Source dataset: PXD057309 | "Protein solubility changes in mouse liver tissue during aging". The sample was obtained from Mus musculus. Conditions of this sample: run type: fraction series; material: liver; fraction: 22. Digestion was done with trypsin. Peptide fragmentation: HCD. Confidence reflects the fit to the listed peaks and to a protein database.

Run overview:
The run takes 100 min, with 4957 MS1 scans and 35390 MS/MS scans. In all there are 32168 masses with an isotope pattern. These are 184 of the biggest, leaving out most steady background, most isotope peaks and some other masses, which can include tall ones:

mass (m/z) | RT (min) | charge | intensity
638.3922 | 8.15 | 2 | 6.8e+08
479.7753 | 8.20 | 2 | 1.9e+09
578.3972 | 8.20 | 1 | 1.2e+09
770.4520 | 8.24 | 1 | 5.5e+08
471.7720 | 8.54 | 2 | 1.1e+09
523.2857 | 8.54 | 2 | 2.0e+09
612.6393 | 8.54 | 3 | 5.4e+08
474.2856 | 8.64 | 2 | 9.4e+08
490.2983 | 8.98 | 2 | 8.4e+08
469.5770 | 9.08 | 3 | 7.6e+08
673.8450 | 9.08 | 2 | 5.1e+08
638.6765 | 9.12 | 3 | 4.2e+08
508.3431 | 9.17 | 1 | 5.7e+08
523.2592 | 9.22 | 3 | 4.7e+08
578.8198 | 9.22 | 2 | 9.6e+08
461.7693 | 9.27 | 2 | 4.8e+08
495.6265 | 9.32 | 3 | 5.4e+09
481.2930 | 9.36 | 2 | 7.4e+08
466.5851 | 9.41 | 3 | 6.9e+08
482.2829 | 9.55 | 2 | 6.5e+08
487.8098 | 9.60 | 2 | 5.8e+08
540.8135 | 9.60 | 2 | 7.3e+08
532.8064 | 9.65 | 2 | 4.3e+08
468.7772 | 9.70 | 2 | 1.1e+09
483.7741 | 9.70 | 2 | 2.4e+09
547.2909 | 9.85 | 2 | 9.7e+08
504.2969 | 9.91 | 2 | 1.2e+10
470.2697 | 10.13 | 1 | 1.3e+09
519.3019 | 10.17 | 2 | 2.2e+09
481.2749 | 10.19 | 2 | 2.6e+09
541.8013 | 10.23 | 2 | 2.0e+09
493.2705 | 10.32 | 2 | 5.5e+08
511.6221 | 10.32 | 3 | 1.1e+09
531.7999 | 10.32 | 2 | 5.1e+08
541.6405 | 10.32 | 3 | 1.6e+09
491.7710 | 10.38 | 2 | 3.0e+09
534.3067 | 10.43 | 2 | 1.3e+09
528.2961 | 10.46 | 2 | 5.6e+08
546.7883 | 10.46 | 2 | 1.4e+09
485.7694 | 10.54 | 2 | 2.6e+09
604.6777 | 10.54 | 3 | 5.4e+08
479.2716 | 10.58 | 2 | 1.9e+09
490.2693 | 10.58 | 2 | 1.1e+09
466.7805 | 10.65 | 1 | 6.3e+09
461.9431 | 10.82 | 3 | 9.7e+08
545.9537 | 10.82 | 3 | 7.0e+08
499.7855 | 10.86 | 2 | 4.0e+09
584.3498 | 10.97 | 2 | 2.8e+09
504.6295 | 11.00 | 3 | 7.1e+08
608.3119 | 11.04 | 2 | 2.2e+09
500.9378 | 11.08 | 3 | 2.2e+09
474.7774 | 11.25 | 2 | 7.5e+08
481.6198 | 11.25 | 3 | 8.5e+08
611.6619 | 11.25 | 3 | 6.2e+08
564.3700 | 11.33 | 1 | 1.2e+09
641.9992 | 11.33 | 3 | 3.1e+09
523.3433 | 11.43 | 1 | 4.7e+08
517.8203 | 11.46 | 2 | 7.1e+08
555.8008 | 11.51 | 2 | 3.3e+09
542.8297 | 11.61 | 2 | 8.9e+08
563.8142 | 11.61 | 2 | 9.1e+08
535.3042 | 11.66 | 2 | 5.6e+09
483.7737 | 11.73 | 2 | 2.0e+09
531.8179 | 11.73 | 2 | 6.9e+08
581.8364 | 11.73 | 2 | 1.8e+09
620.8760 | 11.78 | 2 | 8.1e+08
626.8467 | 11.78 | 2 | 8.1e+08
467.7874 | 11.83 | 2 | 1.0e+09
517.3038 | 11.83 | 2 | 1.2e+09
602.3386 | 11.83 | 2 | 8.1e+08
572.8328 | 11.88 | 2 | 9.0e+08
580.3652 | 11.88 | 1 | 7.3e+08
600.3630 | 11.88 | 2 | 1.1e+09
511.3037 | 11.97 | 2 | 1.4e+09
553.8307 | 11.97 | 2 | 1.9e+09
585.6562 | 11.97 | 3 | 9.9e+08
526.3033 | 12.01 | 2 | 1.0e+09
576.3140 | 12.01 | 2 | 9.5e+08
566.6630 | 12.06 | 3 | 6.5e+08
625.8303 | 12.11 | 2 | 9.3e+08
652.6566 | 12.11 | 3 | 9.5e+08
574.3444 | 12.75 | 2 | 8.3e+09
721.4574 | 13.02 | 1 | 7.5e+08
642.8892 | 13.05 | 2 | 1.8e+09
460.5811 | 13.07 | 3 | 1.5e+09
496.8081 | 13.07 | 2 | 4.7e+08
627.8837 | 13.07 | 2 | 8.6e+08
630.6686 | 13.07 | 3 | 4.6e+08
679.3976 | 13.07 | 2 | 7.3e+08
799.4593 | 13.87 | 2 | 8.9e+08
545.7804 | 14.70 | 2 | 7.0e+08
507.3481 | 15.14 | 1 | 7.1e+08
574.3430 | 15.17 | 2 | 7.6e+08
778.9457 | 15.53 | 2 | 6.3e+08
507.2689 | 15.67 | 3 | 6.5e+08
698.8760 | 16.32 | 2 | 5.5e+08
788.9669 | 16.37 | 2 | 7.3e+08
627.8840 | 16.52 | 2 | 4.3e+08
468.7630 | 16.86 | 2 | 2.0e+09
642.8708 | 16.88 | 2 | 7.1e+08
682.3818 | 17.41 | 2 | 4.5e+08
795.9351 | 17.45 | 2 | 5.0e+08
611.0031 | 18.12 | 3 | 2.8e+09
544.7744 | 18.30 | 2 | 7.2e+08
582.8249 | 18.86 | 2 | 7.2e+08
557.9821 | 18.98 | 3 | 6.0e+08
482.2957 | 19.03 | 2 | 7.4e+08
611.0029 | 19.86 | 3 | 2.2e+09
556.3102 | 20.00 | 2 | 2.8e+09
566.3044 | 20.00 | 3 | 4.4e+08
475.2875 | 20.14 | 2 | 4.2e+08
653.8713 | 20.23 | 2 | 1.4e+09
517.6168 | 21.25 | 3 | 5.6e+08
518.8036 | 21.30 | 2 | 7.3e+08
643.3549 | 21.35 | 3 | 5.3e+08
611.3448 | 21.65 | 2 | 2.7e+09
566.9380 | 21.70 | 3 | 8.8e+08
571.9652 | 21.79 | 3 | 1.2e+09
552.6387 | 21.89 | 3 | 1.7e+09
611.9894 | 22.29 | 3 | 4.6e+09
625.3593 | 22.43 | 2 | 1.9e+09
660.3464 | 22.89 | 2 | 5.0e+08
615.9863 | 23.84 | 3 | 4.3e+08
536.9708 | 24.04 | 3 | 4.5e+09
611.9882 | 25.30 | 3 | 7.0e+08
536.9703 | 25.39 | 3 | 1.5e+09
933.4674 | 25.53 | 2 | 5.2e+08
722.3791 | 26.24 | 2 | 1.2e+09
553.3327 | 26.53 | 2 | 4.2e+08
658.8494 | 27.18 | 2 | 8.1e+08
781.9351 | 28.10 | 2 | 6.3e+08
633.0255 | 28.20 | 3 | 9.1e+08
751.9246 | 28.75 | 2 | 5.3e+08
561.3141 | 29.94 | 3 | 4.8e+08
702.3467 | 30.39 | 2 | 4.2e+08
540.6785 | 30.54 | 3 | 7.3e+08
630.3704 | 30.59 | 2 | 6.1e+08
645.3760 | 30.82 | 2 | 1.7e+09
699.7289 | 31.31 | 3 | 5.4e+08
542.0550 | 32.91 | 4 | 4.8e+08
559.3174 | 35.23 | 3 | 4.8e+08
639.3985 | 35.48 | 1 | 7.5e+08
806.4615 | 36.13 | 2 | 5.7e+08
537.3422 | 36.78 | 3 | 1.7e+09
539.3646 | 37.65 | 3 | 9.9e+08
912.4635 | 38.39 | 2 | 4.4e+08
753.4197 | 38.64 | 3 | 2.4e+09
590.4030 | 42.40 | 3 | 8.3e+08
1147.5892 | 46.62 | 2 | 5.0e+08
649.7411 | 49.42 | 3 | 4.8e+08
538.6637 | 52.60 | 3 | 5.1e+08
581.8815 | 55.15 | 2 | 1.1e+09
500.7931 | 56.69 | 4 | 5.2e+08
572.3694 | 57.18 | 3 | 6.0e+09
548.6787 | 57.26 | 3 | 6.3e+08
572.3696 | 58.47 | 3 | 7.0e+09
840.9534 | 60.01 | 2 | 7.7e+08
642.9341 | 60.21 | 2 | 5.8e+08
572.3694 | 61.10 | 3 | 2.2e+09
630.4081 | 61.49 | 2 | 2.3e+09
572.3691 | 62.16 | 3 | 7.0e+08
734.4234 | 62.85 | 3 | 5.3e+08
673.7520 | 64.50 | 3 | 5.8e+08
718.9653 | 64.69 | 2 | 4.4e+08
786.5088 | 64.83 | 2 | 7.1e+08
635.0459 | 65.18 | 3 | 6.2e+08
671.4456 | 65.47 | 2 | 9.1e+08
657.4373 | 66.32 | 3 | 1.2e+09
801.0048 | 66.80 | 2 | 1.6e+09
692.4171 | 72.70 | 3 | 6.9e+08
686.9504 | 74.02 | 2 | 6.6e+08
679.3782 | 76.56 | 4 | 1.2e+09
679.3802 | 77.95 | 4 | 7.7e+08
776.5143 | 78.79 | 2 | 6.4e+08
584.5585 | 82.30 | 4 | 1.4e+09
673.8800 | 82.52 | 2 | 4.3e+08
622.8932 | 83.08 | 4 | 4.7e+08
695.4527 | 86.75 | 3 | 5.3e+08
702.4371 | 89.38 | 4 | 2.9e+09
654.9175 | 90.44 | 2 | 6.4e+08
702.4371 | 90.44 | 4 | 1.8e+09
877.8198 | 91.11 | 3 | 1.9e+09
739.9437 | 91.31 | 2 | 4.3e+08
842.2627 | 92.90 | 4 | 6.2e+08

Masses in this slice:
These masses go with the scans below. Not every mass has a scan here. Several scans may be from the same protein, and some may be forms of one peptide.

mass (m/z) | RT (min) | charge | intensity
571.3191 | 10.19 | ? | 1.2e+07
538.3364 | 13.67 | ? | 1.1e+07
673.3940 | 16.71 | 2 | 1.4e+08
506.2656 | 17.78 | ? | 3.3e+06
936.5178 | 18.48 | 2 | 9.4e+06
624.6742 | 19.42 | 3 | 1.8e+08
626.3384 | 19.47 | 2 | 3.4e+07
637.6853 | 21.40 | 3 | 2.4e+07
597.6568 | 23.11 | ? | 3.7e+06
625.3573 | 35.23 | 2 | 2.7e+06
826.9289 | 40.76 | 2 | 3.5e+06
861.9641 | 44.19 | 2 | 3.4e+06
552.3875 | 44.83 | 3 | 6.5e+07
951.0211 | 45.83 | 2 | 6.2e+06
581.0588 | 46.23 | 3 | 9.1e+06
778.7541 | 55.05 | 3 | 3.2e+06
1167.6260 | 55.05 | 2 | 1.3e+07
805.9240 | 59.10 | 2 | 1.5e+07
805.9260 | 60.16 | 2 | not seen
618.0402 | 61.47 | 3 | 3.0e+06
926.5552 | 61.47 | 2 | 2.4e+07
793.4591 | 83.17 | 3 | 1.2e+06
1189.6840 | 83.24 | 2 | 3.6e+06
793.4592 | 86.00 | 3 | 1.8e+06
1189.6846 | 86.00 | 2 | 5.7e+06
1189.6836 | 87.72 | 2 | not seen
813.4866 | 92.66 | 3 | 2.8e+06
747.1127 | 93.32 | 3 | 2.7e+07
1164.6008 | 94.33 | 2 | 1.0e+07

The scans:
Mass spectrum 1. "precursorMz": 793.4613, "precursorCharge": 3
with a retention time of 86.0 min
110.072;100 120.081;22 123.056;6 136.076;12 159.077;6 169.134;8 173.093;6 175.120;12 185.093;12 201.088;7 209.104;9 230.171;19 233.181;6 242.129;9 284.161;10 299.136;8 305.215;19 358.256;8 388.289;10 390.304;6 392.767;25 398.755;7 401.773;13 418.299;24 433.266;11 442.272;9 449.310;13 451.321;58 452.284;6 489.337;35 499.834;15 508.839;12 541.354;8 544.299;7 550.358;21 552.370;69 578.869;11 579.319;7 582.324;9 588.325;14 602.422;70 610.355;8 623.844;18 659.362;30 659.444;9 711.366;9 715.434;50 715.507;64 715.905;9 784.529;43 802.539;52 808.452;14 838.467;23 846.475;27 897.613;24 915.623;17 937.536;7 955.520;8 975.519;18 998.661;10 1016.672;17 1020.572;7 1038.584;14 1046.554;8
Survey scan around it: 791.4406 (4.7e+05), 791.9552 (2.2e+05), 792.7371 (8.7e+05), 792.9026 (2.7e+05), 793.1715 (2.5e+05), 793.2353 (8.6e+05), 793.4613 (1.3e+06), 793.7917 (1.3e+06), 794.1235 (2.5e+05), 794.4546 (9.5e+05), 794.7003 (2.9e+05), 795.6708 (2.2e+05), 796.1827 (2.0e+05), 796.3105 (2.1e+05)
Suggested sequence: [TMTpro]-LALLSLTTGGTAEMYTK[TMTpro]
P(correct): 0.99
Interpreted peaks: {"451.321": "y1+", "552.370": "y2+", "715.434": "y3+", "846.475": "y4+", "975.519": "y5+", "1046.554": "y6+", "418.299": "b1+", "489.337": "b2+", "602.422": "b3+", "715.507": "b4+", "802.539": "b5+", "915.623": "b6+", "1016.672": "b7+", "784.529": "b5-H2O+", "897.613": "b6-H2O+", "998.661": "b7-H2O+", "390.304": "a1+", "159.077": "internal TG", "173.093": "internal TA", "201.088": "internal AE", "136.076": "imm. Y", "305.215": "cleaved tag"}

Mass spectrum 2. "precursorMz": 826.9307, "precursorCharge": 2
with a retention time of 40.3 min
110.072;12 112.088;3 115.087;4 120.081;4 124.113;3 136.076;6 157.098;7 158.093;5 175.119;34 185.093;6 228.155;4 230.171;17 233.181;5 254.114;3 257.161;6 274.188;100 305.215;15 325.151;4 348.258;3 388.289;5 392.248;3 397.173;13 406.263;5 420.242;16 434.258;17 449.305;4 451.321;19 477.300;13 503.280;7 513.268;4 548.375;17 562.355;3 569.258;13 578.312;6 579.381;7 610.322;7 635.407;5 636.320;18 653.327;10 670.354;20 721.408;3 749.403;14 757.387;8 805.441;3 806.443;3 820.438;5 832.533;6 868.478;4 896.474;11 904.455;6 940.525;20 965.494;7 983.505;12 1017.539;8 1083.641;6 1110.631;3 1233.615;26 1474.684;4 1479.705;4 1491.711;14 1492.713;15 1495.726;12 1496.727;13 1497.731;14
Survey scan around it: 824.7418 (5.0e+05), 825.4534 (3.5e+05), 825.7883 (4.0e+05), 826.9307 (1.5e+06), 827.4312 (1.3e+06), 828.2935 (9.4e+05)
Suggested sequence: [TMTpro]-DSELFSPPSDVR
P(correct): 0.99
Interpreted peaks: {"175.119": "y1+", "274.188": "y2+", "670.354": "y6+", "757.387": "y7+", "904.455": "y8+", "1017.539": "y9+", "1233.615": "y11+", "420.242": "b1+", "636.320": "b3+", "749.403": "b4+", "896.474": "b5+", "983.505": "b6+", "158.093": "y1-NH3+", "257.161": "y2-NH3+", "653.327": "y6-NH3+", "965.494": "b6-H2O+", "392.248": "a1+", "721.408": "a4+", "868.478": "a5+", "157.098": "internal SP-CO", "185.093": "internal SP", "397.173": "internal PPSD", "112.088": "imm. R-NH3", "120.081": "imm. F", "305.215": "cleaved tag"}

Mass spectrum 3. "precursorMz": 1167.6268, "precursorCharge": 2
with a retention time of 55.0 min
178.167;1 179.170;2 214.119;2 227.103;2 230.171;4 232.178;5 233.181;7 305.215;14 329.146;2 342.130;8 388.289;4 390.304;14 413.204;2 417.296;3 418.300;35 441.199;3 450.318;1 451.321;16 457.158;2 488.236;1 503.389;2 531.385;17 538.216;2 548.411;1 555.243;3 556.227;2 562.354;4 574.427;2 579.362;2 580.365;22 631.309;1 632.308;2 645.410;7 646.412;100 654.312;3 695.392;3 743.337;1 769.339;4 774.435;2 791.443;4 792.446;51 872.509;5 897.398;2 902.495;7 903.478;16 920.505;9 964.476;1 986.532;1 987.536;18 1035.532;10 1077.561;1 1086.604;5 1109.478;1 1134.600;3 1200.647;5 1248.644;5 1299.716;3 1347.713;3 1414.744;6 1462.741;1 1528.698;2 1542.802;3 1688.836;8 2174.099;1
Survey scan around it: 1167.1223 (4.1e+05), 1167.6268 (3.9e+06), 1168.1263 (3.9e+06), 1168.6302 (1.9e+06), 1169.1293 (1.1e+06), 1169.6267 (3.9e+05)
Suggested sequence: [TMTpro]-LLDPEDVNVDQPDEK[TMTpro]
P(correct): 0.99
Interpreted peaks: {"451.321": "y1+", "580.365": "y2+", "695.392": "y3+", "792.446": "y4+", "920.505": "y5+", "1035.532": "y6+", "1134.600": "y7+", "1248.644": "y8+", "1347.713": "y9+", "1462.741": "y10+", "1688.836": "y12+", "418.300": "b1+", "531.385": "b2+", "646.412": "b3+", "872.509": "b5+", "987.536": "b6+", "1086.604": "b7+", "1200.647": "b8+", "1299.716": "b9+", "1414.744": "b10+", "1542.802": "b11+", "562.354": "y2-H2O+", "774.435": "y4-H2O+", "902.495": "y5-H2O+", "903.478": "y5-NH3+", "390.304": "a1+", "503.389": "a2+", "214.119": "internal VN", "227.103": "internal PE", "329.146": "internal DVN", "342.130": "internal DPE", "441.199": "internal PEDV", "457.158": "internal DPED", "555.243": "internal PEDVN", "654.312": "internal PEDVNV", "305.215": "cleaved tag"}

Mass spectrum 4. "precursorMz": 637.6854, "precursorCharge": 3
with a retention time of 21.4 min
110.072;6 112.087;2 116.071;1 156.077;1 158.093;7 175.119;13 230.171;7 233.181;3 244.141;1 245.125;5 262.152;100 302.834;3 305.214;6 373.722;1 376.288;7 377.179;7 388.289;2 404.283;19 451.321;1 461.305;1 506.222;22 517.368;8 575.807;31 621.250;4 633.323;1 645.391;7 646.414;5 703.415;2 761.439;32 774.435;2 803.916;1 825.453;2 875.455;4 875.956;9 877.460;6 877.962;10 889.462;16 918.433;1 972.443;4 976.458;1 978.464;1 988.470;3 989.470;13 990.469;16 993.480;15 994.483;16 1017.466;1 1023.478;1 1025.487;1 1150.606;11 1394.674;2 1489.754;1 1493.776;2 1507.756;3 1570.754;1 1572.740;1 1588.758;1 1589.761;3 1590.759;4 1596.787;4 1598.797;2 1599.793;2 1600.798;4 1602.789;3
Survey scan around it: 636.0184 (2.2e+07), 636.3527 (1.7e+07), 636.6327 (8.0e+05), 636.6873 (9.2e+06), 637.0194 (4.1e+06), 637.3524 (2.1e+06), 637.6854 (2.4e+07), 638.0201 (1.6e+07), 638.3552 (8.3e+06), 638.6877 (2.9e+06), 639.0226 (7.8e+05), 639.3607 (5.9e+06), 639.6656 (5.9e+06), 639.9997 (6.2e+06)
Suggested sequence: [TMTpro]-VIEDPK[TMTpro]DEDSR
P(correct): 0.99
Interpreted peaks: {"175.119": "y1+", "262.152": "y2+", "377.179": "y3+", "506.222": "y4+", "621.250": "y5+", "1150.606": "y7+", "575.807": "y7++", "633.323": "y8++", "1394.674": "y9+", "1507.756": "y10+", "404.283": "b1+", "517.368": "b2+", "646.414": "b3+", "761.439": "b4+", "703.415": "b7++", "825.453": "b9++", "158.093": "y1-NH3+", "244.141": "y2-H2O+", "245.125": "y2-NH3+", "1489.754": "y10-H2O+", "376.288": "a1+", "645.391": "internal DPK[TMTpro]", "774.435": "internal EDPK[TMTpro]", "889.462": "internal PK[TMTpro]DED", "112.087": "imm. R-NH3", "305.214": "cleaved tag"}

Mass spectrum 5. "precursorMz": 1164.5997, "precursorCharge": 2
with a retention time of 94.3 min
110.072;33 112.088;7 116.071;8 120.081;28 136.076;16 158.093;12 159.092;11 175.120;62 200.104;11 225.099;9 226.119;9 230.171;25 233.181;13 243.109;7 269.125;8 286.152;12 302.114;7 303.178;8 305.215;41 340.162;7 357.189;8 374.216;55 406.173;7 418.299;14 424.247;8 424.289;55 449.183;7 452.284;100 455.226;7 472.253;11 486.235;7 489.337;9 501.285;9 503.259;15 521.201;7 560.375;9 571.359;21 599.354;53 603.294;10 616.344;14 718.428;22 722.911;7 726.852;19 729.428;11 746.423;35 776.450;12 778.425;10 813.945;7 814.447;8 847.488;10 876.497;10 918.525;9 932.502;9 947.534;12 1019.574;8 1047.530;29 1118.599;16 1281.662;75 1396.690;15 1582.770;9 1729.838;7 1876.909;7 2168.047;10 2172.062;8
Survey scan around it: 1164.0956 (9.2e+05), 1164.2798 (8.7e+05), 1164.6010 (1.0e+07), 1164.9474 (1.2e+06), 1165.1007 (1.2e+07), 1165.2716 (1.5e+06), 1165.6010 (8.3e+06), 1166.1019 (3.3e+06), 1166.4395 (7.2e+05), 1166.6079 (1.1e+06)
Suggested sequence: [TMTpro]-FFFWDYGNAFLLEAQR
P(correct): 0.99
Interpreted peaks: {"175.120": "y1+", "303.178": "y2+", "374.216": "y3+", "503.259": "y4+", "616.344": "y5+", "729.428": "y6+", "876.497": "y7+", "947.534": "y8+", "1118.599": "y10+", "1281.662": "y11+", "1396.690": "y12+", "1582.770": "y13+", "1729.838": "y14+", "1876.909": "y15+", "452.284": "b1+", "599.354": "b2+", "746.423": "b3+", "932.502": "b4+", "1047.530": "b5+", "158.093": "y1-NH3+", "286.152": "y2-NH3+", "357.189": "y3-NH3+", "486.235": "y4-NH3+", "424.289": "a1+", "571.359": "a2+", "718.428": "a3+", "200.104": "internal AQ", "243.109": "internal GNA", "302.114": "internal WD", "406.173": "internal YGNA", "449.183": "internal FWD", "112.088": "imm. R-NH3", "120.081": "imm. F", "136.076": "imm. Y", "159.092": "imm. W", "305.215": "cleaved tag"}
Likely also present: [TMTpro]-LAASEAATAISHQAIQILGGMGYVTEMPAER (3+, m/z 1164.28): y4+ 472.253, b2+ 489.337, b3+ 560.375, y5+ 603.294, b5+ 776.450, b6+ 847.488, b7+ 918.525, b8+ 1019.574

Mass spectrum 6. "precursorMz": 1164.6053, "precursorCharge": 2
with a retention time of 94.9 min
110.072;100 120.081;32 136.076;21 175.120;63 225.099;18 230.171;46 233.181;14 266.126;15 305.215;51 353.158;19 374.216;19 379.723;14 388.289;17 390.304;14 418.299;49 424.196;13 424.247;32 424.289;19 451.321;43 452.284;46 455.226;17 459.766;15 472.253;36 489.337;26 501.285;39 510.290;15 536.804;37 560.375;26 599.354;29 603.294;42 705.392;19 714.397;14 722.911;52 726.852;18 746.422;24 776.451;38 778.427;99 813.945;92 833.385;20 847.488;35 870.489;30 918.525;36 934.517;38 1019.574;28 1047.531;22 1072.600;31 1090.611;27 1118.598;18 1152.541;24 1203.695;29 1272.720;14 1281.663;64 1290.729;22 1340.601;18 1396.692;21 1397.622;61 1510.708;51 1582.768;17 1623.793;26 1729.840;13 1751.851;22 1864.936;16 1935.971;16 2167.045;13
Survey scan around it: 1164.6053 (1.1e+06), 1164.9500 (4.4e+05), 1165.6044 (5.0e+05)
Same precursor as scan 5. Recurring here: scan 5's b5+, y1+, y3+, y10+, y11+, y12+, y13+ and y14+.
Suggested sequence: [TMTpro]-FFFWDYGNAFLLEAQR
P(correct): 0.90
Interpreted peaks: {"175.120": "y1+", "374.216": "y3+", "1118.598": "y10+", "1281.663": "y11+", "1396.692": "y12+", "1582.768": "y13+", "1729.840": "y14+", "452.284": "b1+", "599.354": "b2+", "746.422": "b3+", "1047.531": "b5+", "424.289": "a1+", "120.081": "imm. F", "136.076": "imm. Y", "305.215": "cleaved tag"}

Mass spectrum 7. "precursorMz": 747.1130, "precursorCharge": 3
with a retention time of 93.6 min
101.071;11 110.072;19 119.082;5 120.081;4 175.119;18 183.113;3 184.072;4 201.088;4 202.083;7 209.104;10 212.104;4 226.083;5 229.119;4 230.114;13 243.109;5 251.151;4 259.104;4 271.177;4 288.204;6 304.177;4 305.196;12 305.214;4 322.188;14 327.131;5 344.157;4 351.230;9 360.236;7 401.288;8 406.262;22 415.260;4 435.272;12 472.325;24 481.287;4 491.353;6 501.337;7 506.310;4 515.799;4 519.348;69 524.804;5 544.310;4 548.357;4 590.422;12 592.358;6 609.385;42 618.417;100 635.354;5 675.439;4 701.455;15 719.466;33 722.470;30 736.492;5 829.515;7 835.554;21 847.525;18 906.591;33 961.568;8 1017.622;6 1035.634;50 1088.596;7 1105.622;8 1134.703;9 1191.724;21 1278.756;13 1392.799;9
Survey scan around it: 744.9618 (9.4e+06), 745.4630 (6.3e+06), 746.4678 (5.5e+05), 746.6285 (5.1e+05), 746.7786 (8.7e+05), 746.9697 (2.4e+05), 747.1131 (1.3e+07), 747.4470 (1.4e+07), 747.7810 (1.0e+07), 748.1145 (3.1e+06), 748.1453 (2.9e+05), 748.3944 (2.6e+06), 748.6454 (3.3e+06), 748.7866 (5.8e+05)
Suggested sequence: [TMTpro]-TLVTQNSGVEALIHAILR
P(correct): 0.99
Interpreted peaks: {"175.119": "y1+", "288.204": "y2+", "401.288": "y3+", "472.325": "y4+", "609.385": "y5+", "305.196": "y5++", "722.470": "y6+", "835.554": "y7+", "906.591": "y8+", "1035.634": "y9+", "1134.703": "y10+", "1191.724": "y11+", "1278.756": "y12+", "1392.799": "y13+", "406.262": "b1+", "519.348": "b2+", "618.417": "b3+", "719.466": "b4+", "847.525": "b5+", "961.568": "b6+", "1105.622": "b8+", "271.177": "y2-NH3+", "592.358": "y5-NH3+", "1017.622": "y9-H2O+", "501.337": "b2-H2O+", "701.455": "b4-H2O+", "829.515": "b5-H2O+", "1088.596": "b8-NH3+", "491.353": "a2+", "590.422": "a3+", "184.072": "internal NS-H2O", "201.088": "internal EA", "202.083": "internal NS", "209.104": "internal HA", "212.104": "internal TQ-H2O", "229.119": "internal VE", "230.114": "internal TQ", "243.109": "internal QN", "251.151": "internal IH", "259.104": "internal NSG", "322.188": "internal IHA", "344.157": "internal TQN", "435.272": "internal ALIH", "101.071": "imm. Q", "110.072": "imm. H", "305.214": "cleaved tag"}

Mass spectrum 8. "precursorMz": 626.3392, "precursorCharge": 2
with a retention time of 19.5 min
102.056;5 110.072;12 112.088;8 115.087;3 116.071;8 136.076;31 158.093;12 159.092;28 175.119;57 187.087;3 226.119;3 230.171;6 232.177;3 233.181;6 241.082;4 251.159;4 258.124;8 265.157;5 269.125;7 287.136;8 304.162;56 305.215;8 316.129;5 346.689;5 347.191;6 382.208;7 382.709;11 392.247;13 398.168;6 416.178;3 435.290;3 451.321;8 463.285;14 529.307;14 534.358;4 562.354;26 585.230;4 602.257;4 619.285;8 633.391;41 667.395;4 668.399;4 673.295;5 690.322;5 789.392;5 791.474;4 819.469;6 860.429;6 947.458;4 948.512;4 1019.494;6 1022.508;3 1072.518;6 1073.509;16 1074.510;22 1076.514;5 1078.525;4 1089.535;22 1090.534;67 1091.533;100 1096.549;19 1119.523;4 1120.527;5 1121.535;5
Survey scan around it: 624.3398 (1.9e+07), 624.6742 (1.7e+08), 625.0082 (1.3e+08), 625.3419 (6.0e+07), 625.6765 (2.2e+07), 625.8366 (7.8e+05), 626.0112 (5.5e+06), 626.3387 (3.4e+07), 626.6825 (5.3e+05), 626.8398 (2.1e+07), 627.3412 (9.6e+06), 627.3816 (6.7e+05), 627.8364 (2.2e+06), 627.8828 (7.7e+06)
Suggested sequence: [TMTpro]-SAVAWEER
P(correct): 0.99
Interpreted peaks: {"175.119": "y1+", "304.162": "y2+", "619.285": "y4+", "690.322": "y5+", "789.392": "y6+", "860.429": "y7+", "392.247": "b1+", "463.285": "b2+", "562.354": "b3+", "633.391": "b4+", "819.469": "b5+", "948.512": "b6+", "158.093": "y1-NH3+", "287.136": "y2-NH3+", "416.178": "y3-NH3+", "602.257": "y4-NH3+", "673.295": "y5-NH3+", "435.290": "a2+", "534.358": "a3+", "791.474": "a5+", "102.056": "imm. E", "112.088": "imm. R-NH3", "159.092": "imm. W", "305.215": "cleaved tag"}

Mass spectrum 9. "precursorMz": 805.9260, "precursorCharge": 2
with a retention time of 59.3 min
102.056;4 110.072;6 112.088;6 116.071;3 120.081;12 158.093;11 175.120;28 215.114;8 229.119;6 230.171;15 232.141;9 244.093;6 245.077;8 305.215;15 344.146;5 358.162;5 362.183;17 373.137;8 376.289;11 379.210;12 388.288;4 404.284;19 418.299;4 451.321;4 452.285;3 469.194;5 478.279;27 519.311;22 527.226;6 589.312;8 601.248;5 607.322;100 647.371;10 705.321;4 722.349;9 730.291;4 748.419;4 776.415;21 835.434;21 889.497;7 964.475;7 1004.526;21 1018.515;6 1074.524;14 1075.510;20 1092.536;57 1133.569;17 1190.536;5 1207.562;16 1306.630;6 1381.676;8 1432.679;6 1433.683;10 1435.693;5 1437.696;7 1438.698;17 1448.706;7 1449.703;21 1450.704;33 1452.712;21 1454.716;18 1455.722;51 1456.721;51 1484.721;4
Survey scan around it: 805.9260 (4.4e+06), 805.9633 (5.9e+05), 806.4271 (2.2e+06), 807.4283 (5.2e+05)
Suggested sequence: [TMTpro]-VDQELDEVFGR
P(correct): 0.99
Interpreted peaks: {"175.120": "y1+", "232.141": "y2+", "379.210": "y3+", "478.279": "y4+", "607.322": "y5+", "722.349": "y6+", "835.434": "y7+", "964.475": "y8+", "1092.536": "y9+", "1207.562": "y10+", "404.284": "b1+", "519.311": "b2+", "647.371": "b3+", "776.415": "b4+", "889.497": "b5+", "1004.526": "b6+", "1133.569": "b7+", "158.093": "y1-NH3+", "215.114": "y2-NH3+", "362.183": "y3-NH3+", "589.312": "y5-H2O+", "705.321": "y6-NH3+", "1074.524": "y9-H2O+", "1075.510": "y9-NH3+", "1190.536": "y10-NH3+", "376.289": "a1+", "748.419": "a4+", "229.119": "internal LD", "244.093": "internal DQ", "245.077": "internal DE", "344.146": "internal DEV", "358.162": "internal ELD", "373.137": "internal DQE", "102.056": "imm. E", "112.088": "imm. R-NH3", "120.081": "imm. F", "305.215": "cleaved tag"}

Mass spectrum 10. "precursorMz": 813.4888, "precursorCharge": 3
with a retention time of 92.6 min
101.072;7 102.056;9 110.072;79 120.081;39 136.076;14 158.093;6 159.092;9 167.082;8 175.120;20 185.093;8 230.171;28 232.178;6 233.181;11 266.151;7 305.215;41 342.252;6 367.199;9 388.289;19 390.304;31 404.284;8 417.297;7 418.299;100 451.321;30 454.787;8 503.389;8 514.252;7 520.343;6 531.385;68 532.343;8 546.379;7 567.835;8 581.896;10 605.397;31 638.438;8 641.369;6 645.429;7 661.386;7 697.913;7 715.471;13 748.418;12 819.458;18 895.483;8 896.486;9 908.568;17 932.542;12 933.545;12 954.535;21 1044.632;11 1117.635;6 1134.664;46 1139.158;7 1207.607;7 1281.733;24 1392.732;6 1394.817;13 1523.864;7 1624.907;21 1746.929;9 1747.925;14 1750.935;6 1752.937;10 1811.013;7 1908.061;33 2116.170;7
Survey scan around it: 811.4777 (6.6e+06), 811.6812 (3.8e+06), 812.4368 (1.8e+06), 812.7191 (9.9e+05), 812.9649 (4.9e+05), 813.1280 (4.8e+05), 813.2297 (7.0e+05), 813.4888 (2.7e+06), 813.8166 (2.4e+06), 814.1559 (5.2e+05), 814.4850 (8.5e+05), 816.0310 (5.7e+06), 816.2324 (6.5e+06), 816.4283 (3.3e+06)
Suggested sequence: [TMTpro]-LLPSVTELFPEFRPGK[TMTpro]
P(correct): 0.99
Interpreted peaks: {"451.321": "y1+", "605.397": "y3+", "908.568": "y5+", "454.787": "y5++", "1134.664": "y7+", "567.835": "y7++", "1281.733": "y8+", "641.369": "y8++", "1394.817": "y9+", "697.913": "y9++", "1523.864": "y10+", "1624.907": "y11+", "1811.013": "y13+", "1908.061": "y14+", "954.535": "y14++", "418.299": "b1+", "531.385": "b2+", "715.471": "b4+", "1044.632": "b7+", "1117.635": "y7-NH3+", "390.304": "a1+", "503.389": "a2+", "167.082": "internal PS-H2O", "185.093": "internal PS", "514.252": "internal PSVTE", "102.056": "imm. E", "120.081": "imm. F", "305.215": "cleaved tag"}

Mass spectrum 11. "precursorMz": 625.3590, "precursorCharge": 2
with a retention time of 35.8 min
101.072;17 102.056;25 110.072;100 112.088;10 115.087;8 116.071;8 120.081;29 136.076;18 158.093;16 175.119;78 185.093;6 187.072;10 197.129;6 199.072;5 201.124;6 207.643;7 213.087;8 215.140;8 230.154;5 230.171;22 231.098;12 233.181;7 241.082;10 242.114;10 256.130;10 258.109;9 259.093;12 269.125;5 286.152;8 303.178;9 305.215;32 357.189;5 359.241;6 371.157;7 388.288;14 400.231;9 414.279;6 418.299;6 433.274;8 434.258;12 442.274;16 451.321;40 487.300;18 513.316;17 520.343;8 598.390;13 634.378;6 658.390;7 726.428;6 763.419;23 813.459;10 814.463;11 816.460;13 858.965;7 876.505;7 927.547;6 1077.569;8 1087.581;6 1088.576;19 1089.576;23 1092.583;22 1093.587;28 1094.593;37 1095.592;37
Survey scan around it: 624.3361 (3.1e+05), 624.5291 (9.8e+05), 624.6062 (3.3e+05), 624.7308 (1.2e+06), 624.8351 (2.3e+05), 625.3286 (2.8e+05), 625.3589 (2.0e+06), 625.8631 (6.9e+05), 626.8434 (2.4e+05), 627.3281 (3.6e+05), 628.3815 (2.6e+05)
Suggested sequence: [TMTpro]-ELSEIAQR
P(correct): 0.99
Interpreted peaks: {"175.119": "y1+", "303.178": "y2+", "487.300": "y4+", "816.460": "y7+", "434.258": "b1+", "634.378": "b3+", "763.419": "b4+", "876.505": "b5+", "158.093": "y1-NH3+", "286.152": "y2-NH3+", "357.189": "y3-NH3+", "101.072": "imm. Q", "102.056": "imm. E", "112.088": "imm. R-NH3", "305.215": "cleaved tag"}

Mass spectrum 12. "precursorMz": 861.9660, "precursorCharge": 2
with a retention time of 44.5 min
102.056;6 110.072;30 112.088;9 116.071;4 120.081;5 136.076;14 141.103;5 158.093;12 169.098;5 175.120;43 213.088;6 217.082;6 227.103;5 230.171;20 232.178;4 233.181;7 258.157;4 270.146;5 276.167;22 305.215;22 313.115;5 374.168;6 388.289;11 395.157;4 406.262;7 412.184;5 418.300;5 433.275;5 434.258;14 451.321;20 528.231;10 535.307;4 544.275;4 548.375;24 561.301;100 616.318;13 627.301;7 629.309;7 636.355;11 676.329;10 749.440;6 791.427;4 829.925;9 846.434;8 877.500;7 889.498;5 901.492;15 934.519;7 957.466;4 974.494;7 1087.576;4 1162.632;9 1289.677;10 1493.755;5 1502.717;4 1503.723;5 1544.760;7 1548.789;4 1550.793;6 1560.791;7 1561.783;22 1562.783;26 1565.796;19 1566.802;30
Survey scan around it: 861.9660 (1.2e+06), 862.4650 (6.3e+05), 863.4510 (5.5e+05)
Suggested sequence: [TMTpro]-ETTIQGLDGLSER
P(correct): 0.99
Interpreted peaks: {"175.120": "y1+", "561.301": "y5+", "676.329": "y6+", "846.434": "y8+", "974.494": "y9+", "1087.576": "y10+", "1289.677": "y12+", "434.258": "b1+", "535.307": "b2+", "636.355": "b3+", "749.440": "b4+", "877.500": "b5+", "934.519": "b6+", "1162.632": "b8+", "158.093": "y1-NH3+", "374.168": "y3-NH3+", "544.275": "y5-NH3+", "957.466": "y9-NH3+", "406.262": "a1+", "102.056": "imm. E", "112.088": "imm. R-NH3", "305.215": "cleaved tag"}

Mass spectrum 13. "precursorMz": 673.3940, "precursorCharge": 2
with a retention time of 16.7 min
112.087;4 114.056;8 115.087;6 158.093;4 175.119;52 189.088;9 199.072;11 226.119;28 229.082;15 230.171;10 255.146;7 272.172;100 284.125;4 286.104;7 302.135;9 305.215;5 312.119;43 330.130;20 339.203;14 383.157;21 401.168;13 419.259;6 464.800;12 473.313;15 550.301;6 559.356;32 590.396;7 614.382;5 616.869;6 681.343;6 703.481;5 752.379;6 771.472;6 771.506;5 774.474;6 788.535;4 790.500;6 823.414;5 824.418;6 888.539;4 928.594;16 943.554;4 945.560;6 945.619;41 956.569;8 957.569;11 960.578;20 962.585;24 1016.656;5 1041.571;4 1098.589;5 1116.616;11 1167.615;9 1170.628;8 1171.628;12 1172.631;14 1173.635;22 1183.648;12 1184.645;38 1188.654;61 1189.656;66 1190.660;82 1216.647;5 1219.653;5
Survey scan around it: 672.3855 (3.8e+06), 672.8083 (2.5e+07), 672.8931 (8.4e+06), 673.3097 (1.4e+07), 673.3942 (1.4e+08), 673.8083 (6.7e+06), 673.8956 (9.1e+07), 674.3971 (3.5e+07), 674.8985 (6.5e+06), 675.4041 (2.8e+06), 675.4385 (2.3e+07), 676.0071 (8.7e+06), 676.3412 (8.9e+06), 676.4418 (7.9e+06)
Suggested sequence: [Acetyl]-ADTAPQLK[TMTpro]R
P(correct): 0.99
Interpreted peaks: {"175.119": "y1+", "945.619": "y5+", "473.313": "y5++", "1016.656": "y6+", "559.356": "y7++", "616.869": "y8++", "114.056": "b1+", "229.082": "b2+", "330.130": "b3+", "401.168": "b4+", "158.093": "y1-NH3+", "590.396": "y2-NH3+", "703.481": "y3-NH3+", "928.594": "y5-NH3+", "464.800": "y5-NH3++", "312.119": "b3-H2O+", "383.157": "b4-H2O+", "302.135": "a3+", "339.203": "internal PQL", "771.506": "internal PQLK[TMTpro]", "112.087": "imm. R-NH3", "305.215": "cleaved tag"}

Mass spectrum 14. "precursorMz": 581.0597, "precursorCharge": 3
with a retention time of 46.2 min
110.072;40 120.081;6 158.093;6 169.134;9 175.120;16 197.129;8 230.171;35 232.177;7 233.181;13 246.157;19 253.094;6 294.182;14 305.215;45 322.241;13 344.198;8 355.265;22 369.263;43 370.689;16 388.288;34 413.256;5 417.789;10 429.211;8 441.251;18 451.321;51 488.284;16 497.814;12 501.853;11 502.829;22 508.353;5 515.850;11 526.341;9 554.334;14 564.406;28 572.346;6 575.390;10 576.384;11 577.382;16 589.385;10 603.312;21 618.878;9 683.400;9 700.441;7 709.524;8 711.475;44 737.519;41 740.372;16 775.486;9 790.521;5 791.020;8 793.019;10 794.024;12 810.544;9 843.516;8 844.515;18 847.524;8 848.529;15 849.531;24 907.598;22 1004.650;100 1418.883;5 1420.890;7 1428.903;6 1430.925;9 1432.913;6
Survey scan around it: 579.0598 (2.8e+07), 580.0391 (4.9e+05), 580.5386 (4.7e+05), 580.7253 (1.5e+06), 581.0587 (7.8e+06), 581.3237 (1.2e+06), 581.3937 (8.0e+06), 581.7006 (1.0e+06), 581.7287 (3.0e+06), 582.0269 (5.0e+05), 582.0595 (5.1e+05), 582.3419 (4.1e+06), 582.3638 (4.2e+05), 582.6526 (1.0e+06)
Suggested sequence: [TMTpro]-K[TMTpro]PPVFLK[TMTpro]
P(correct): 0.99
Interpreted peaks: {"451.321": "y1+", "564.406": "y2+", "711.475": "y3+", "810.544": "y4+", "907.598": "y5+", "1004.650": "y6+", "502.829": "y6++", "737.519": "b1+", "369.263": "b1++", "417.789": "b2++", "515.850": "b4++", "589.385": "b5++", "709.524": "a1+", "294.182": "internal PPV", "344.198": "internal PVF", "441.251": "internal PPVF", "554.334": "internal PPVFL", "120.081": "imm. F", "305.215": "cleaved tag"}

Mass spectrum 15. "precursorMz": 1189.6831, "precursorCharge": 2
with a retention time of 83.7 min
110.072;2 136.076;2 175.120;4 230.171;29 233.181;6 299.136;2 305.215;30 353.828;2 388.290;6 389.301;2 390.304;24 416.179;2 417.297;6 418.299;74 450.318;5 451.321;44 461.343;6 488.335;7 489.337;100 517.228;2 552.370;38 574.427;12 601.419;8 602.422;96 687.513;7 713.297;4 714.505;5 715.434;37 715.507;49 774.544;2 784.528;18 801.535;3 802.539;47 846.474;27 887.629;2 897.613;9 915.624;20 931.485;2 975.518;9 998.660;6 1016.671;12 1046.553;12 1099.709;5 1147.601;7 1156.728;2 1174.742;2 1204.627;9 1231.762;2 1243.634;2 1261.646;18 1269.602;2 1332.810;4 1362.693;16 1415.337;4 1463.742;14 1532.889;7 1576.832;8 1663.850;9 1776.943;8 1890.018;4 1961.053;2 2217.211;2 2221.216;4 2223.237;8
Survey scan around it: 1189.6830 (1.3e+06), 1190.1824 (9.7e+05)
The same neutral mass as scan 1, in a different charge state, but 2 min earlier. Shared peaks include scan 1's b6+, b7+, y1+, y2+, y3+, y4+, y5+ and y6+.
Suggested sequence: [TMTpro]-LALLSLTTGGTAEMYTK[TMTpro]
P(correct): 0.99
Interpreted peaks: {"451.321": "y1+", "552.370": "y2+", "715.434": "y3+", "846.474": "y4+", "975.518": "y5+", "1046.553": "y6+", "1147.601": "y7+", "1204.627": "y8+", "1261.646": "y9+", "1362.693": "y10+", "1463.742": "y11+", "1576.832": "y12+", "1663.850": "y13+", "1776.943": "y14+", "1890.018": "y15+", "1961.053": "y16+", "418.299": "b1+", "489.337": "b2+", "602.422": "b3+", "715.507": "b4+", "802.539": "b5+", "915.624": "b6+", "1016.671": "b7+", "1174.742": "b9+", "1231.762": "b10+", "1332.810": "b11+", "1532.889": "b13+", "1243.634": "y9-H2O+", "784.528": "b5-H2O+", "897.613": "b6-H2O+", "998.660": "b7-H2O+", "1099.709": "b8-H2O+", "1156.728": "b9-H2O+", "390.304": "a1+", "461.343": "a2+", "574.427": "a3+", "687.513": "a4+", "774.544": "a5+", "887.629": "a6+", "136.076": "imm. Y", "305.215": "cleaved tag"}

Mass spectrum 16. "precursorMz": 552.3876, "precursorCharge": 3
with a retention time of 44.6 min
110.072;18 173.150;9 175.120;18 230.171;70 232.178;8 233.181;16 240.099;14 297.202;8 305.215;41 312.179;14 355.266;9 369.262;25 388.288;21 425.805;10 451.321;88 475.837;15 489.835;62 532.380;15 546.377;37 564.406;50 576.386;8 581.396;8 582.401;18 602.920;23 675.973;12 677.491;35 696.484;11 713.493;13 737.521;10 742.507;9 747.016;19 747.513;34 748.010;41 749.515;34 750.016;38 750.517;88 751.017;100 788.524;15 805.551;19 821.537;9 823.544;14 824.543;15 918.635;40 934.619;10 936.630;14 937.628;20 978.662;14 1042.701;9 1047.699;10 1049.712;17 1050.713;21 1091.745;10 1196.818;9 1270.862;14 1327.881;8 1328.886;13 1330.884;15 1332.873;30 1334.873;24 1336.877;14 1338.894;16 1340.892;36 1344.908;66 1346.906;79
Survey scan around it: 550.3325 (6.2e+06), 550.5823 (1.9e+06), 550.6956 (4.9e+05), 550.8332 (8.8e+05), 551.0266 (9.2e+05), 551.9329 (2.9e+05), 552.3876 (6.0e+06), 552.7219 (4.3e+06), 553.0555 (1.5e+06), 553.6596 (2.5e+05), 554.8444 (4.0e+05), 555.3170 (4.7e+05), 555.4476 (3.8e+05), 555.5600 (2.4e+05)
Suggested sequence: [TMTpro]-K[TMTpro]LAVAIK[TMTpro]
P(correct): 0.80
Interpreted peaks: {"451.321": "y1+", "564.406": "y2+", "805.551": "y5+", "918.635": "y6+", "737.521": "b1+", "369.262": "b1++", "425.805": "b2++", "1091.745": "b5+", "546.377": "b5++", "602.920": "b6++", "788.524": "y5-NH3+", "305.215": "cleaved tag"}

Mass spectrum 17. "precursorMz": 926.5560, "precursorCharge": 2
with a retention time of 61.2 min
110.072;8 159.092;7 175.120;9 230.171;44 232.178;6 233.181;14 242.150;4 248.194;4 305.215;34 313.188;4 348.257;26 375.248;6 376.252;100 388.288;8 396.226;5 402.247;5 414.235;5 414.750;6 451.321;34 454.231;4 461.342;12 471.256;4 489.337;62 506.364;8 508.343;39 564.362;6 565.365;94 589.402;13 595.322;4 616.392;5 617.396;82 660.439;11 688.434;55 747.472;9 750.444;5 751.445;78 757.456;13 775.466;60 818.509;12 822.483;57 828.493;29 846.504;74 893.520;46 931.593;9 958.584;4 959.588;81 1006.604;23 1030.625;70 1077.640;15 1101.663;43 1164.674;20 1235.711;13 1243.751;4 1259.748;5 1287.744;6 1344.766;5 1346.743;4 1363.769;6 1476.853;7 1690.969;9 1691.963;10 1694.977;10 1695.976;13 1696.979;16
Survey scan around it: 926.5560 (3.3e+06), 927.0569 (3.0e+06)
Suggested sequence: [TMTpro]-ALQASALAAWGGK[TMTpro]
P(correct): 0.99
Interpreted peaks: {"451.321": "y1+", "508.343": "y2+", "565.365": "y3+", "751.445": "y4+", "822.483": "y5+", "893.520": "y6+", "1006.604": "y7+", "1077.640": "y8+", "1164.674": "y9+", "1235.711": "y10+", "1363.769": "y11+", "1476.853": "y12+", "376.252": "b1+", "489.337": "b2+", "617.396": "b3+", "688.434": "b4+", "775.466": "b5+", "846.504": "b6+", "959.588": "b7+", "1030.625": "b8+", "1101.663": "b9+", "1287.744": "b10+", "1344.766": "b11+", "1346.743": "y11-NH3+", "757.456": "b5-H2O+", "828.493": "b6-H2O+", "348.257": "a1+", "461.342": "a2+", "589.402": "a3+", "660.439": "a4+", "747.472": "a5+", "818.509": "a6+", "931.593": "a7+", "1259.748": "a10+", "242.150": "internal LQ", "313.188": "internal LQA", "159.092": "imm. W", "305.215": "cleaved tag"}

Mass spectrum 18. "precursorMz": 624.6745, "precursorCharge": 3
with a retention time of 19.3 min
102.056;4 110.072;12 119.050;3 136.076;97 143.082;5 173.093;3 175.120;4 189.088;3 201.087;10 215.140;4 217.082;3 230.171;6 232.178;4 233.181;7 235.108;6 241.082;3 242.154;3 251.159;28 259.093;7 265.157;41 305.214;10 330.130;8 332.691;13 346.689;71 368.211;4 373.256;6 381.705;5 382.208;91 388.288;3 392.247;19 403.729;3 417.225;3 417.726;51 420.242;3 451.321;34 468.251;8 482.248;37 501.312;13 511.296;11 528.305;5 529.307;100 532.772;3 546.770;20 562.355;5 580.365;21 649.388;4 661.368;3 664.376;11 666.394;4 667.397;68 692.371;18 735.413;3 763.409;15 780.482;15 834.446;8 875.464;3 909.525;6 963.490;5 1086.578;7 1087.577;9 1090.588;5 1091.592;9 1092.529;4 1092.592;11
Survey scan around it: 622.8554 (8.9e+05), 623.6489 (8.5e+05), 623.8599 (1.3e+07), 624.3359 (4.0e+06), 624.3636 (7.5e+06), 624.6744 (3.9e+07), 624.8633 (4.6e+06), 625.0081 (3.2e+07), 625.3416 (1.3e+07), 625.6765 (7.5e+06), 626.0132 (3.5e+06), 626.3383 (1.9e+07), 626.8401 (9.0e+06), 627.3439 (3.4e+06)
Suggested sequence: [TMTpro]-SHYAAEEISEK[TMTpro]
P(correct): 0.99
Interpreted peaks: {"451.321": "y1+", "580.365": "y2+", "667.397": "y3+", "780.482": "y4+", "909.525": "y5+", "392.247": "b1+", "529.307": "b2+", "265.157": "b2++", "692.371": "b3+", "346.689": "b3++", "763.409": "b4+", "382.208": "b4++", "834.446": "b5+", "417.726": "b5++", "963.490": "b6+", "482.248": "b6++", "1092.529": "b7+", "546.770": "b7++", "562.355": "y2-H2O+", "649.388": "y3-H2O+", "1091.592": "y7-H2O+", "511.296": "b2-H2O+", "501.312": "a2+", "664.376": "a3+", "735.413": "a4+", "143.082": "internal AA", "173.093": "internal AE-CO", "189.088": "internal SE-CO", "201.087": "internal AE", "217.082": "internal SE", "235.108": "internal YA", "241.082": "internal EE-H2O", "259.093": "internal EE", "330.130": "internal AEE", "102.056": "imm. E", "110.072": "imm. H", "136.076": "imm. Y", "305.214": "cleaved tag", "1092.592": "y7-H2O+ isotope"}

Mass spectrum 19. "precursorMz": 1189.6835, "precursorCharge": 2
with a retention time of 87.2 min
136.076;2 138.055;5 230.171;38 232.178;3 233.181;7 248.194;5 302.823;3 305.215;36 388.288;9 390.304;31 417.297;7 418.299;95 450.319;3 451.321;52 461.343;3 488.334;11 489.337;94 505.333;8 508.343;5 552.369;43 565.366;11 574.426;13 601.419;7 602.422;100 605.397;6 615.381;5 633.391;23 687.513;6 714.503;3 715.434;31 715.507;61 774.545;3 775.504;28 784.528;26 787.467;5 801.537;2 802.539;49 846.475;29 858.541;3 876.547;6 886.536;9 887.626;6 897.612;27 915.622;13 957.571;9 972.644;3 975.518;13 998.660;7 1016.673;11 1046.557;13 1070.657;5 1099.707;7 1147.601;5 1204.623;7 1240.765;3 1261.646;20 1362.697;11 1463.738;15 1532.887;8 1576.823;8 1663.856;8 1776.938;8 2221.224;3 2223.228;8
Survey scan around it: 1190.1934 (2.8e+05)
The same precursor as scan 15, but 3 min later. Recurring here: that scan's y7+, y8+, y9+, y10+, y11+, y12+, y13+ and y14+.
Suggested sequence: [TMTpro]-LALLSLTTGGTAEMYTK[TMTpro]
P(correct): 0.99
Interpreted peaks: {"451.321": "y1+", "552.369": "y2+", "715.434": "y3+", "846.475": "y4+", "975.518": "y5+", "1046.557": "y6+", "1147.601": "y7+", "1204.623": "y8+", "1261.646": "y9+", "1362.697": "y10+", "1463.738": "y11+", "1576.823": "y12+", "1663.856": "y13+", "1776.938": "y14+", "418.299": "b1+", "489.337": "b2+", "602.422": "b3+", "715.507": "b4+", "802.539": "b5+", "915.622": "b6+", "1016.673": "b7+", "1532.887": "b13+", "784.528": "b5-H2O+", "897.612": "b6-H2O+", "998.660": "b7-H2O+", "1099.707": "b8-H2O+", "390.304": "a1+", "461.343": "a2+", "574.426": "a3+", "687.513": "a4+", "774.545": "a5+", "887.626": "a6+", "136.076": "imm. Y", "305.215": "cleaved tag"}

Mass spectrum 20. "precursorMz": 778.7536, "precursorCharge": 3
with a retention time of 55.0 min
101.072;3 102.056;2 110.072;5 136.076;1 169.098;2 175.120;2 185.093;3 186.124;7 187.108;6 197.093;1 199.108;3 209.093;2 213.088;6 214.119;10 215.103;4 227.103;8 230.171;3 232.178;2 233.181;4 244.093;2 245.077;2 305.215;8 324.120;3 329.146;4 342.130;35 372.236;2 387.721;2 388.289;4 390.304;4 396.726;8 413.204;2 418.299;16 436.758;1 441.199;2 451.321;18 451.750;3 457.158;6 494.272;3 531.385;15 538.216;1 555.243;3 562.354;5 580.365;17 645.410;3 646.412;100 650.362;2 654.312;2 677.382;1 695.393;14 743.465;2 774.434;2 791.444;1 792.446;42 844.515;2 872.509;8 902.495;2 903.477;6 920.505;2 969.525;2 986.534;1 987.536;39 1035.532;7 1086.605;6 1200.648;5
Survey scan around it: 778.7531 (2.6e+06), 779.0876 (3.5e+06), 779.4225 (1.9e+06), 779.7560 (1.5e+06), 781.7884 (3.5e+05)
Same neutral mass as scan 3, in a different charge state and at about the same time. Recurring here: that scan's b7+, b8+, y1+, y2+, y3+, y4+, y5+ and y6+.
Suggested sequence: [TMTpro]-LLDPEDVNVDQPDEK[TMTpro]
P(correct): 0.99
Interpreted peaks: {"451.321": "y1+", "580.365": "y2+", "695.393": "y3+", "792.446": "y4+", "396.726": "y4++", "920.505": "y5+", "1035.532": "y6+", "418.299": "b1+", "531.385": "b2+", "646.412": "b3+", "743.465": "b4+", "872.509": "b5+", "987.536": "b6+", "1086.605": "b7+", "1200.648": "b8+", "562.354": "y2-H2O+", "677.382": "y3-H2O+", "774.434": "y4-H2O+", "387.721": "y4-H2O++", "902.495": "y5-H2O+", "903.477": "y5-NH3+", "451.750": "y5-H2O++", "969.525": "b6-H2O+", "390.304": "a1+", "844.515": "a5+", "185.093": "internal DP-CO", "186.124": "internal VN-CO", "187.108": "internal DV-CO", "199.108": "internal PE-CO", "209.093": "internal PE-H2O", "213.088": "internal DP", "214.119": "internal VN", "215.103": "internal DV", "227.103": "internal PE", "244.093": "internal DQ", "245.077": "internal ED", "324.120": "internal DPE-H2O", "329.146": "internal DVN", "342.130": "internal DPE", "441.199": "internal PEDV", "457.158": "internal DPED", "555.243": "internal PEDVN", "654.312": "internal PEDVNV", "101.072": "imm. Q", "102.056": "imm. E", "305.215": "cleaved tag"}

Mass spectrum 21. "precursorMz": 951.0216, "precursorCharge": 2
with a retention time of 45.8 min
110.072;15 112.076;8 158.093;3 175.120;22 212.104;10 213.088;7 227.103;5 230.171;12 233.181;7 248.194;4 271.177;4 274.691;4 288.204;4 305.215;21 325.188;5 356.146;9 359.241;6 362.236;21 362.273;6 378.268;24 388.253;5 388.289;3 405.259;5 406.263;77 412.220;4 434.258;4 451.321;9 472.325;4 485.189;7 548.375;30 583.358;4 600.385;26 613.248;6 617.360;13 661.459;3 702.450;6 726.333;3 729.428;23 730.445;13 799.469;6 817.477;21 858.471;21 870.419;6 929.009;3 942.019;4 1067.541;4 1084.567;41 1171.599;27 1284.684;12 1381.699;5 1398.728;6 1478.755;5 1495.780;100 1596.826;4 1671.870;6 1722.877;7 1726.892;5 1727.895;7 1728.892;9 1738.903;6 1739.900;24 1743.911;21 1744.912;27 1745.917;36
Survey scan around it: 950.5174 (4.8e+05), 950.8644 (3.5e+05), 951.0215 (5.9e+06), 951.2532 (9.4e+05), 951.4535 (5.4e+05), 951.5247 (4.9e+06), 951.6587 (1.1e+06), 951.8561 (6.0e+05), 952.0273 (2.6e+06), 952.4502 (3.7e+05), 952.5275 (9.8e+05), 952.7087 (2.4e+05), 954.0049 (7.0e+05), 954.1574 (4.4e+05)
Suggested sequence: [TMTpro]-TPNLSPEEEQLALR
P(correct): 0.99
Interpreted peaks: {"175.120": "y1+", "288.204": "y2+", "359.241": "y3+", "472.325": "y4+", "600.385": "y5+", "729.428": "y6+", "858.471": "y7+", "1084.567": "y9+", "1171.599": "y10+", "1284.684": "y11+", "1398.728": "y12+", "1495.780": "y13+", "406.263": "b1+", "617.360": "b3+", "730.445": "b4+", "817.477": "b5+", "158.093": "y1-NH3+", "271.177": "y2-NH3+", "583.358": "y5-NH3+", "1067.541": "y9-NH3+", "1381.699": "y12-NH3+", "1478.755": "y13-NH3+", "799.469": "b5-H2O+", "1596.826": "b12-NH3+", "378.268": "a1+", "702.450": "a4+", "942.019": "precursor-H2O++", "212.104": "internal PN", "227.103": "internal PE", "325.188": "internal PNL", "356.146": "internal PEE", "412.220": "internal PNLS", "485.189": "internal PEEE", "613.248": "internal PEEEQ", "726.333": "internal PEEEQL", "305.215": "cleaved tag"}

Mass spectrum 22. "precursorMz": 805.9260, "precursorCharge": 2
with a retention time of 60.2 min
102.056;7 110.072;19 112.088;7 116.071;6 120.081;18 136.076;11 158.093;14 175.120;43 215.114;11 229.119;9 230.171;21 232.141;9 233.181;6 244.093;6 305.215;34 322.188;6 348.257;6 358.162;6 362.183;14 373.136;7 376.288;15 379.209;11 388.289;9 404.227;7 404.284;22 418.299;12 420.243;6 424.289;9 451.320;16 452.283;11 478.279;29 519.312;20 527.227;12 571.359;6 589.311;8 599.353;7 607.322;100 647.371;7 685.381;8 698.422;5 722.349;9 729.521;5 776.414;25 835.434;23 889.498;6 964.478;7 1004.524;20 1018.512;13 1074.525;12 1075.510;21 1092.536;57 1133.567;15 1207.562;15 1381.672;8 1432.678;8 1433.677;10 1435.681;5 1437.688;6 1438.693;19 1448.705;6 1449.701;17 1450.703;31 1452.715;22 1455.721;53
Same precursor as scan 9. Recurring here: that scan's y3+, y4+, y5+, y6+, y7+, y8+, y9+ and y10+.
Suggested sequence: [TMTpro]-VDQELDEVFGR
P(correct): 0.99
Interpreted peaks: {"175.120": "y1+", "232.141": "y2+", "379.209": "y3+", "478.279": "y4+", "607.322": "y5+", "722.349": "y6+", "835.434": "y7+", "964.478": "y8+", "1092.536": "y9+", "1207.562": "y10+", "404.284": "b1+", "519.312": "b2+", "647.371": "b3+", "776.414": "b4+", "889.498": "b5+", "1004.524": "b6+", "1133.567": "b7+", "158.093": "y1-NH3+", "215.114": "y2-NH3+", "362.183": "y3-NH3+", "589.311": "y5-H2O+", "1074.525": "y9-H2O+", "1075.510": "y9-NH3+", "376.288": "a1+", "229.119": "internal LD", "244.093": "internal DQ", "358.162": "internal ELD", "373.136": "internal DQE", "102.056": "imm. E", "112.088": "imm. R-NH3", "120.081": "imm. F", "305.215": "cleaved tag"}

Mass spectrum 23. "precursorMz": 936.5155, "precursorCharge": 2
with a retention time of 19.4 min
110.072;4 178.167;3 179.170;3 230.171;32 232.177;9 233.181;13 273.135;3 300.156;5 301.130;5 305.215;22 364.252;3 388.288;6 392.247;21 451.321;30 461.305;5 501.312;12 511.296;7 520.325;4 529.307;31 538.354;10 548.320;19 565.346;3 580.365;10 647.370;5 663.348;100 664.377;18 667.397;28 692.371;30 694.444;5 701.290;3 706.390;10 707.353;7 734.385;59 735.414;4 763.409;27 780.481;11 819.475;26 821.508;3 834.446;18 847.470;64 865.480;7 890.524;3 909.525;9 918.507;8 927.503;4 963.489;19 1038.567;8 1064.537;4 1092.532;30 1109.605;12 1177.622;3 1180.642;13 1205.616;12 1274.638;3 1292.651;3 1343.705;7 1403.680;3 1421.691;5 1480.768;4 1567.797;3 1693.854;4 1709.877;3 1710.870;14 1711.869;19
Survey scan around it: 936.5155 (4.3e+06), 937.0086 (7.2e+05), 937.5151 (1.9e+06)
Same neutral mass as scan 18, in a different charge state and at about the same time. Recurring here: scan 18's b5+, b6+, b7+, y1+, y2+, y3+, y4+ and y5+.
Suggested sequence: [TMTpro]-SHYAAEEISEK[TMTpro]
P(correct): 0.90
Interpreted peaks: {"451.321": "y1+", "580.365": "y2+", "667.397": "y3+", "780.481": "y4+", "909.525": "y5+", "1038.567": "y6+", "1109.605": "y7+", "1180.642": "y8+", "1343.705": "y9+", "1480.768": "y10+", "392.247": "b1+", "529.307": "b2+", "692.371": "b3+", "763.409": "b4+", "834.446": "b5+", "963.489": "b6+", "1092.532": "b7+", "1205.616": "b8+", "1292.651": "b9+", "1421.691": "b10+", "663.348": "y9-H2O++", "511.296": "b2-H2O+", "1274.638": "b9-H2O+", "1403.680": "b10-H2O+", "364.252": "a1+", "501.312": "a2+", "664.377": "a3+", "735.414": "a4+", "1064.537": "a7+", "1177.622": "a8+", "927.503": "precursor-H2O++", "273.135": "internal HY-CO", "301.130": "internal HY", "110.072": "imm. H", "305.215": "cleaved tag"}

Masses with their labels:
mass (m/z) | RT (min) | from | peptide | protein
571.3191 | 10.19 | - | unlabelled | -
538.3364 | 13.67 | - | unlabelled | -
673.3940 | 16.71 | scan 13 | [Acetyl]-ADTAPQLK[TMTpro]R | Dcps
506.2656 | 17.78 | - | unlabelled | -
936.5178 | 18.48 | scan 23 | [TMTpro]-SHYAAEEISEK[TMTpro] | Sptbn2
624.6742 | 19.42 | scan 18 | [TMTpro]-SHYAAEEISEK[TMTpro] | Sptbn2
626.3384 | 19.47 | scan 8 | [TMTpro]-SAVAWEER | Sptbn2
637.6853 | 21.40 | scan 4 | [TMTpro]-VIEDPK[TMTpro]DEDSR | Trmt5
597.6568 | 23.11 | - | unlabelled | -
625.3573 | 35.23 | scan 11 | [TMTpro]-ELSEIAQR | Aldob
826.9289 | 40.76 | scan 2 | [TMTpro]-DSELFSPPSDVR | Trmt5
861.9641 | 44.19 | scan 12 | [TMTpro]-ETTIQGLDGLSER | Aldob
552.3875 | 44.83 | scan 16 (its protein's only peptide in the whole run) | [TMTpro]-K[TMTpro]LAVAIK[TMTpro] (uncertain) | Irak4, if the peptide is right (rests on one peptide)
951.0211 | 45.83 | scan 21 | [TMTpro]-TPNLSPEEEQLALR | Uroc1
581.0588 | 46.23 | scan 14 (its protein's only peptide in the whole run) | [TMTpro]-K[TMTpro]PPVFLK[TMTpro] | Fahd2a (rests on one peptide)
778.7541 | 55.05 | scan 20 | [TMTpro]-LLDPEDVNVDQPDEK[TMTpro] | Sptbn2
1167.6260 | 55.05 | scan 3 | [TMTpro]-LLDPEDVNVDQPDEK[TMTpro] | Sptbn2
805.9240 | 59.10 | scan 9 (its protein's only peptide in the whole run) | [TMTpro]-VDQELDEVFGR | Cyp4v2 (rests on one peptide)
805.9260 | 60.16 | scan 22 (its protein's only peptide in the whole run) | [TMTpro]-VDQELDEVFGR | Cyp4v2 (rests on one peptide)
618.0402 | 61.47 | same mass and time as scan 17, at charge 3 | [TMTpro]-ALQASALAAWGGK[TMTpro] | Aldob
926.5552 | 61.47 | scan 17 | [TMTpro]-ALQASALAAWGGK[TMTpro] | Aldob
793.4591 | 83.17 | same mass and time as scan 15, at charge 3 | [TMTpro]-LALLSLTTGGTAEMYTK[TMTpro] | Nqo2
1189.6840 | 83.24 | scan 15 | [TMTpro]-LALLSLTTGGTAEMYTK[TMTpro] | Nqo2
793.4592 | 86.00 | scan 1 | [TMTpro]-LALLSLTTGGTAEMYTK[TMTpro] | Nqo2
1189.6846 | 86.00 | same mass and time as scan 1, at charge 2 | [TMTpro]-LALLSLTTGGTAEMYTK[TMTpro] | Nqo2
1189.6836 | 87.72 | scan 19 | [TMTpro]-LALLSLTTGGTAEMYTK[TMTpro] | Nqo2
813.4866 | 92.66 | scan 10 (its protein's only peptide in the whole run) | [TMTpro]-LLPSVTELFPEFRPGK[TMTpro] | Taf1 (rests on one peptide)
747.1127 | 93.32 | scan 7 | [TMTpro]-TLVTQNSGVEALIHAILR | Jup
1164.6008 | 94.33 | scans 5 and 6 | [TMTpro]-FFFWDYGNAFLLEAQR | Uroc1

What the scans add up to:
- Scans 2 and 4: 2 peptides of tRNA (guanine(37)-N(1))-methyltransferase (Trmt5, Q9D0C4). These scans cover residues 62-73 and 119-129 of its 501 residues.
- Scans 3, 8, 18, 20 and 23: 3 peptides of Spectrin beta chain (Sptbn2, Q68FG2). These scans cover residues 253-267, 1977-1987 and 2061-2068 of its 2388 residues.
- Scans 5, 6 and 21: 2 peptides of Urocanate hydratase (Uroc1, Q8VC12). These scans cover residues 33-46 and 398-413 of its 676 residues.
- Scans 11, 12 and 17: 3 peptides of Fructose-bisphosphate aldolase B (Aldob, Q91Y97). These scans cover residues 15-22, 122-134 and 305-317 of its 364 residues.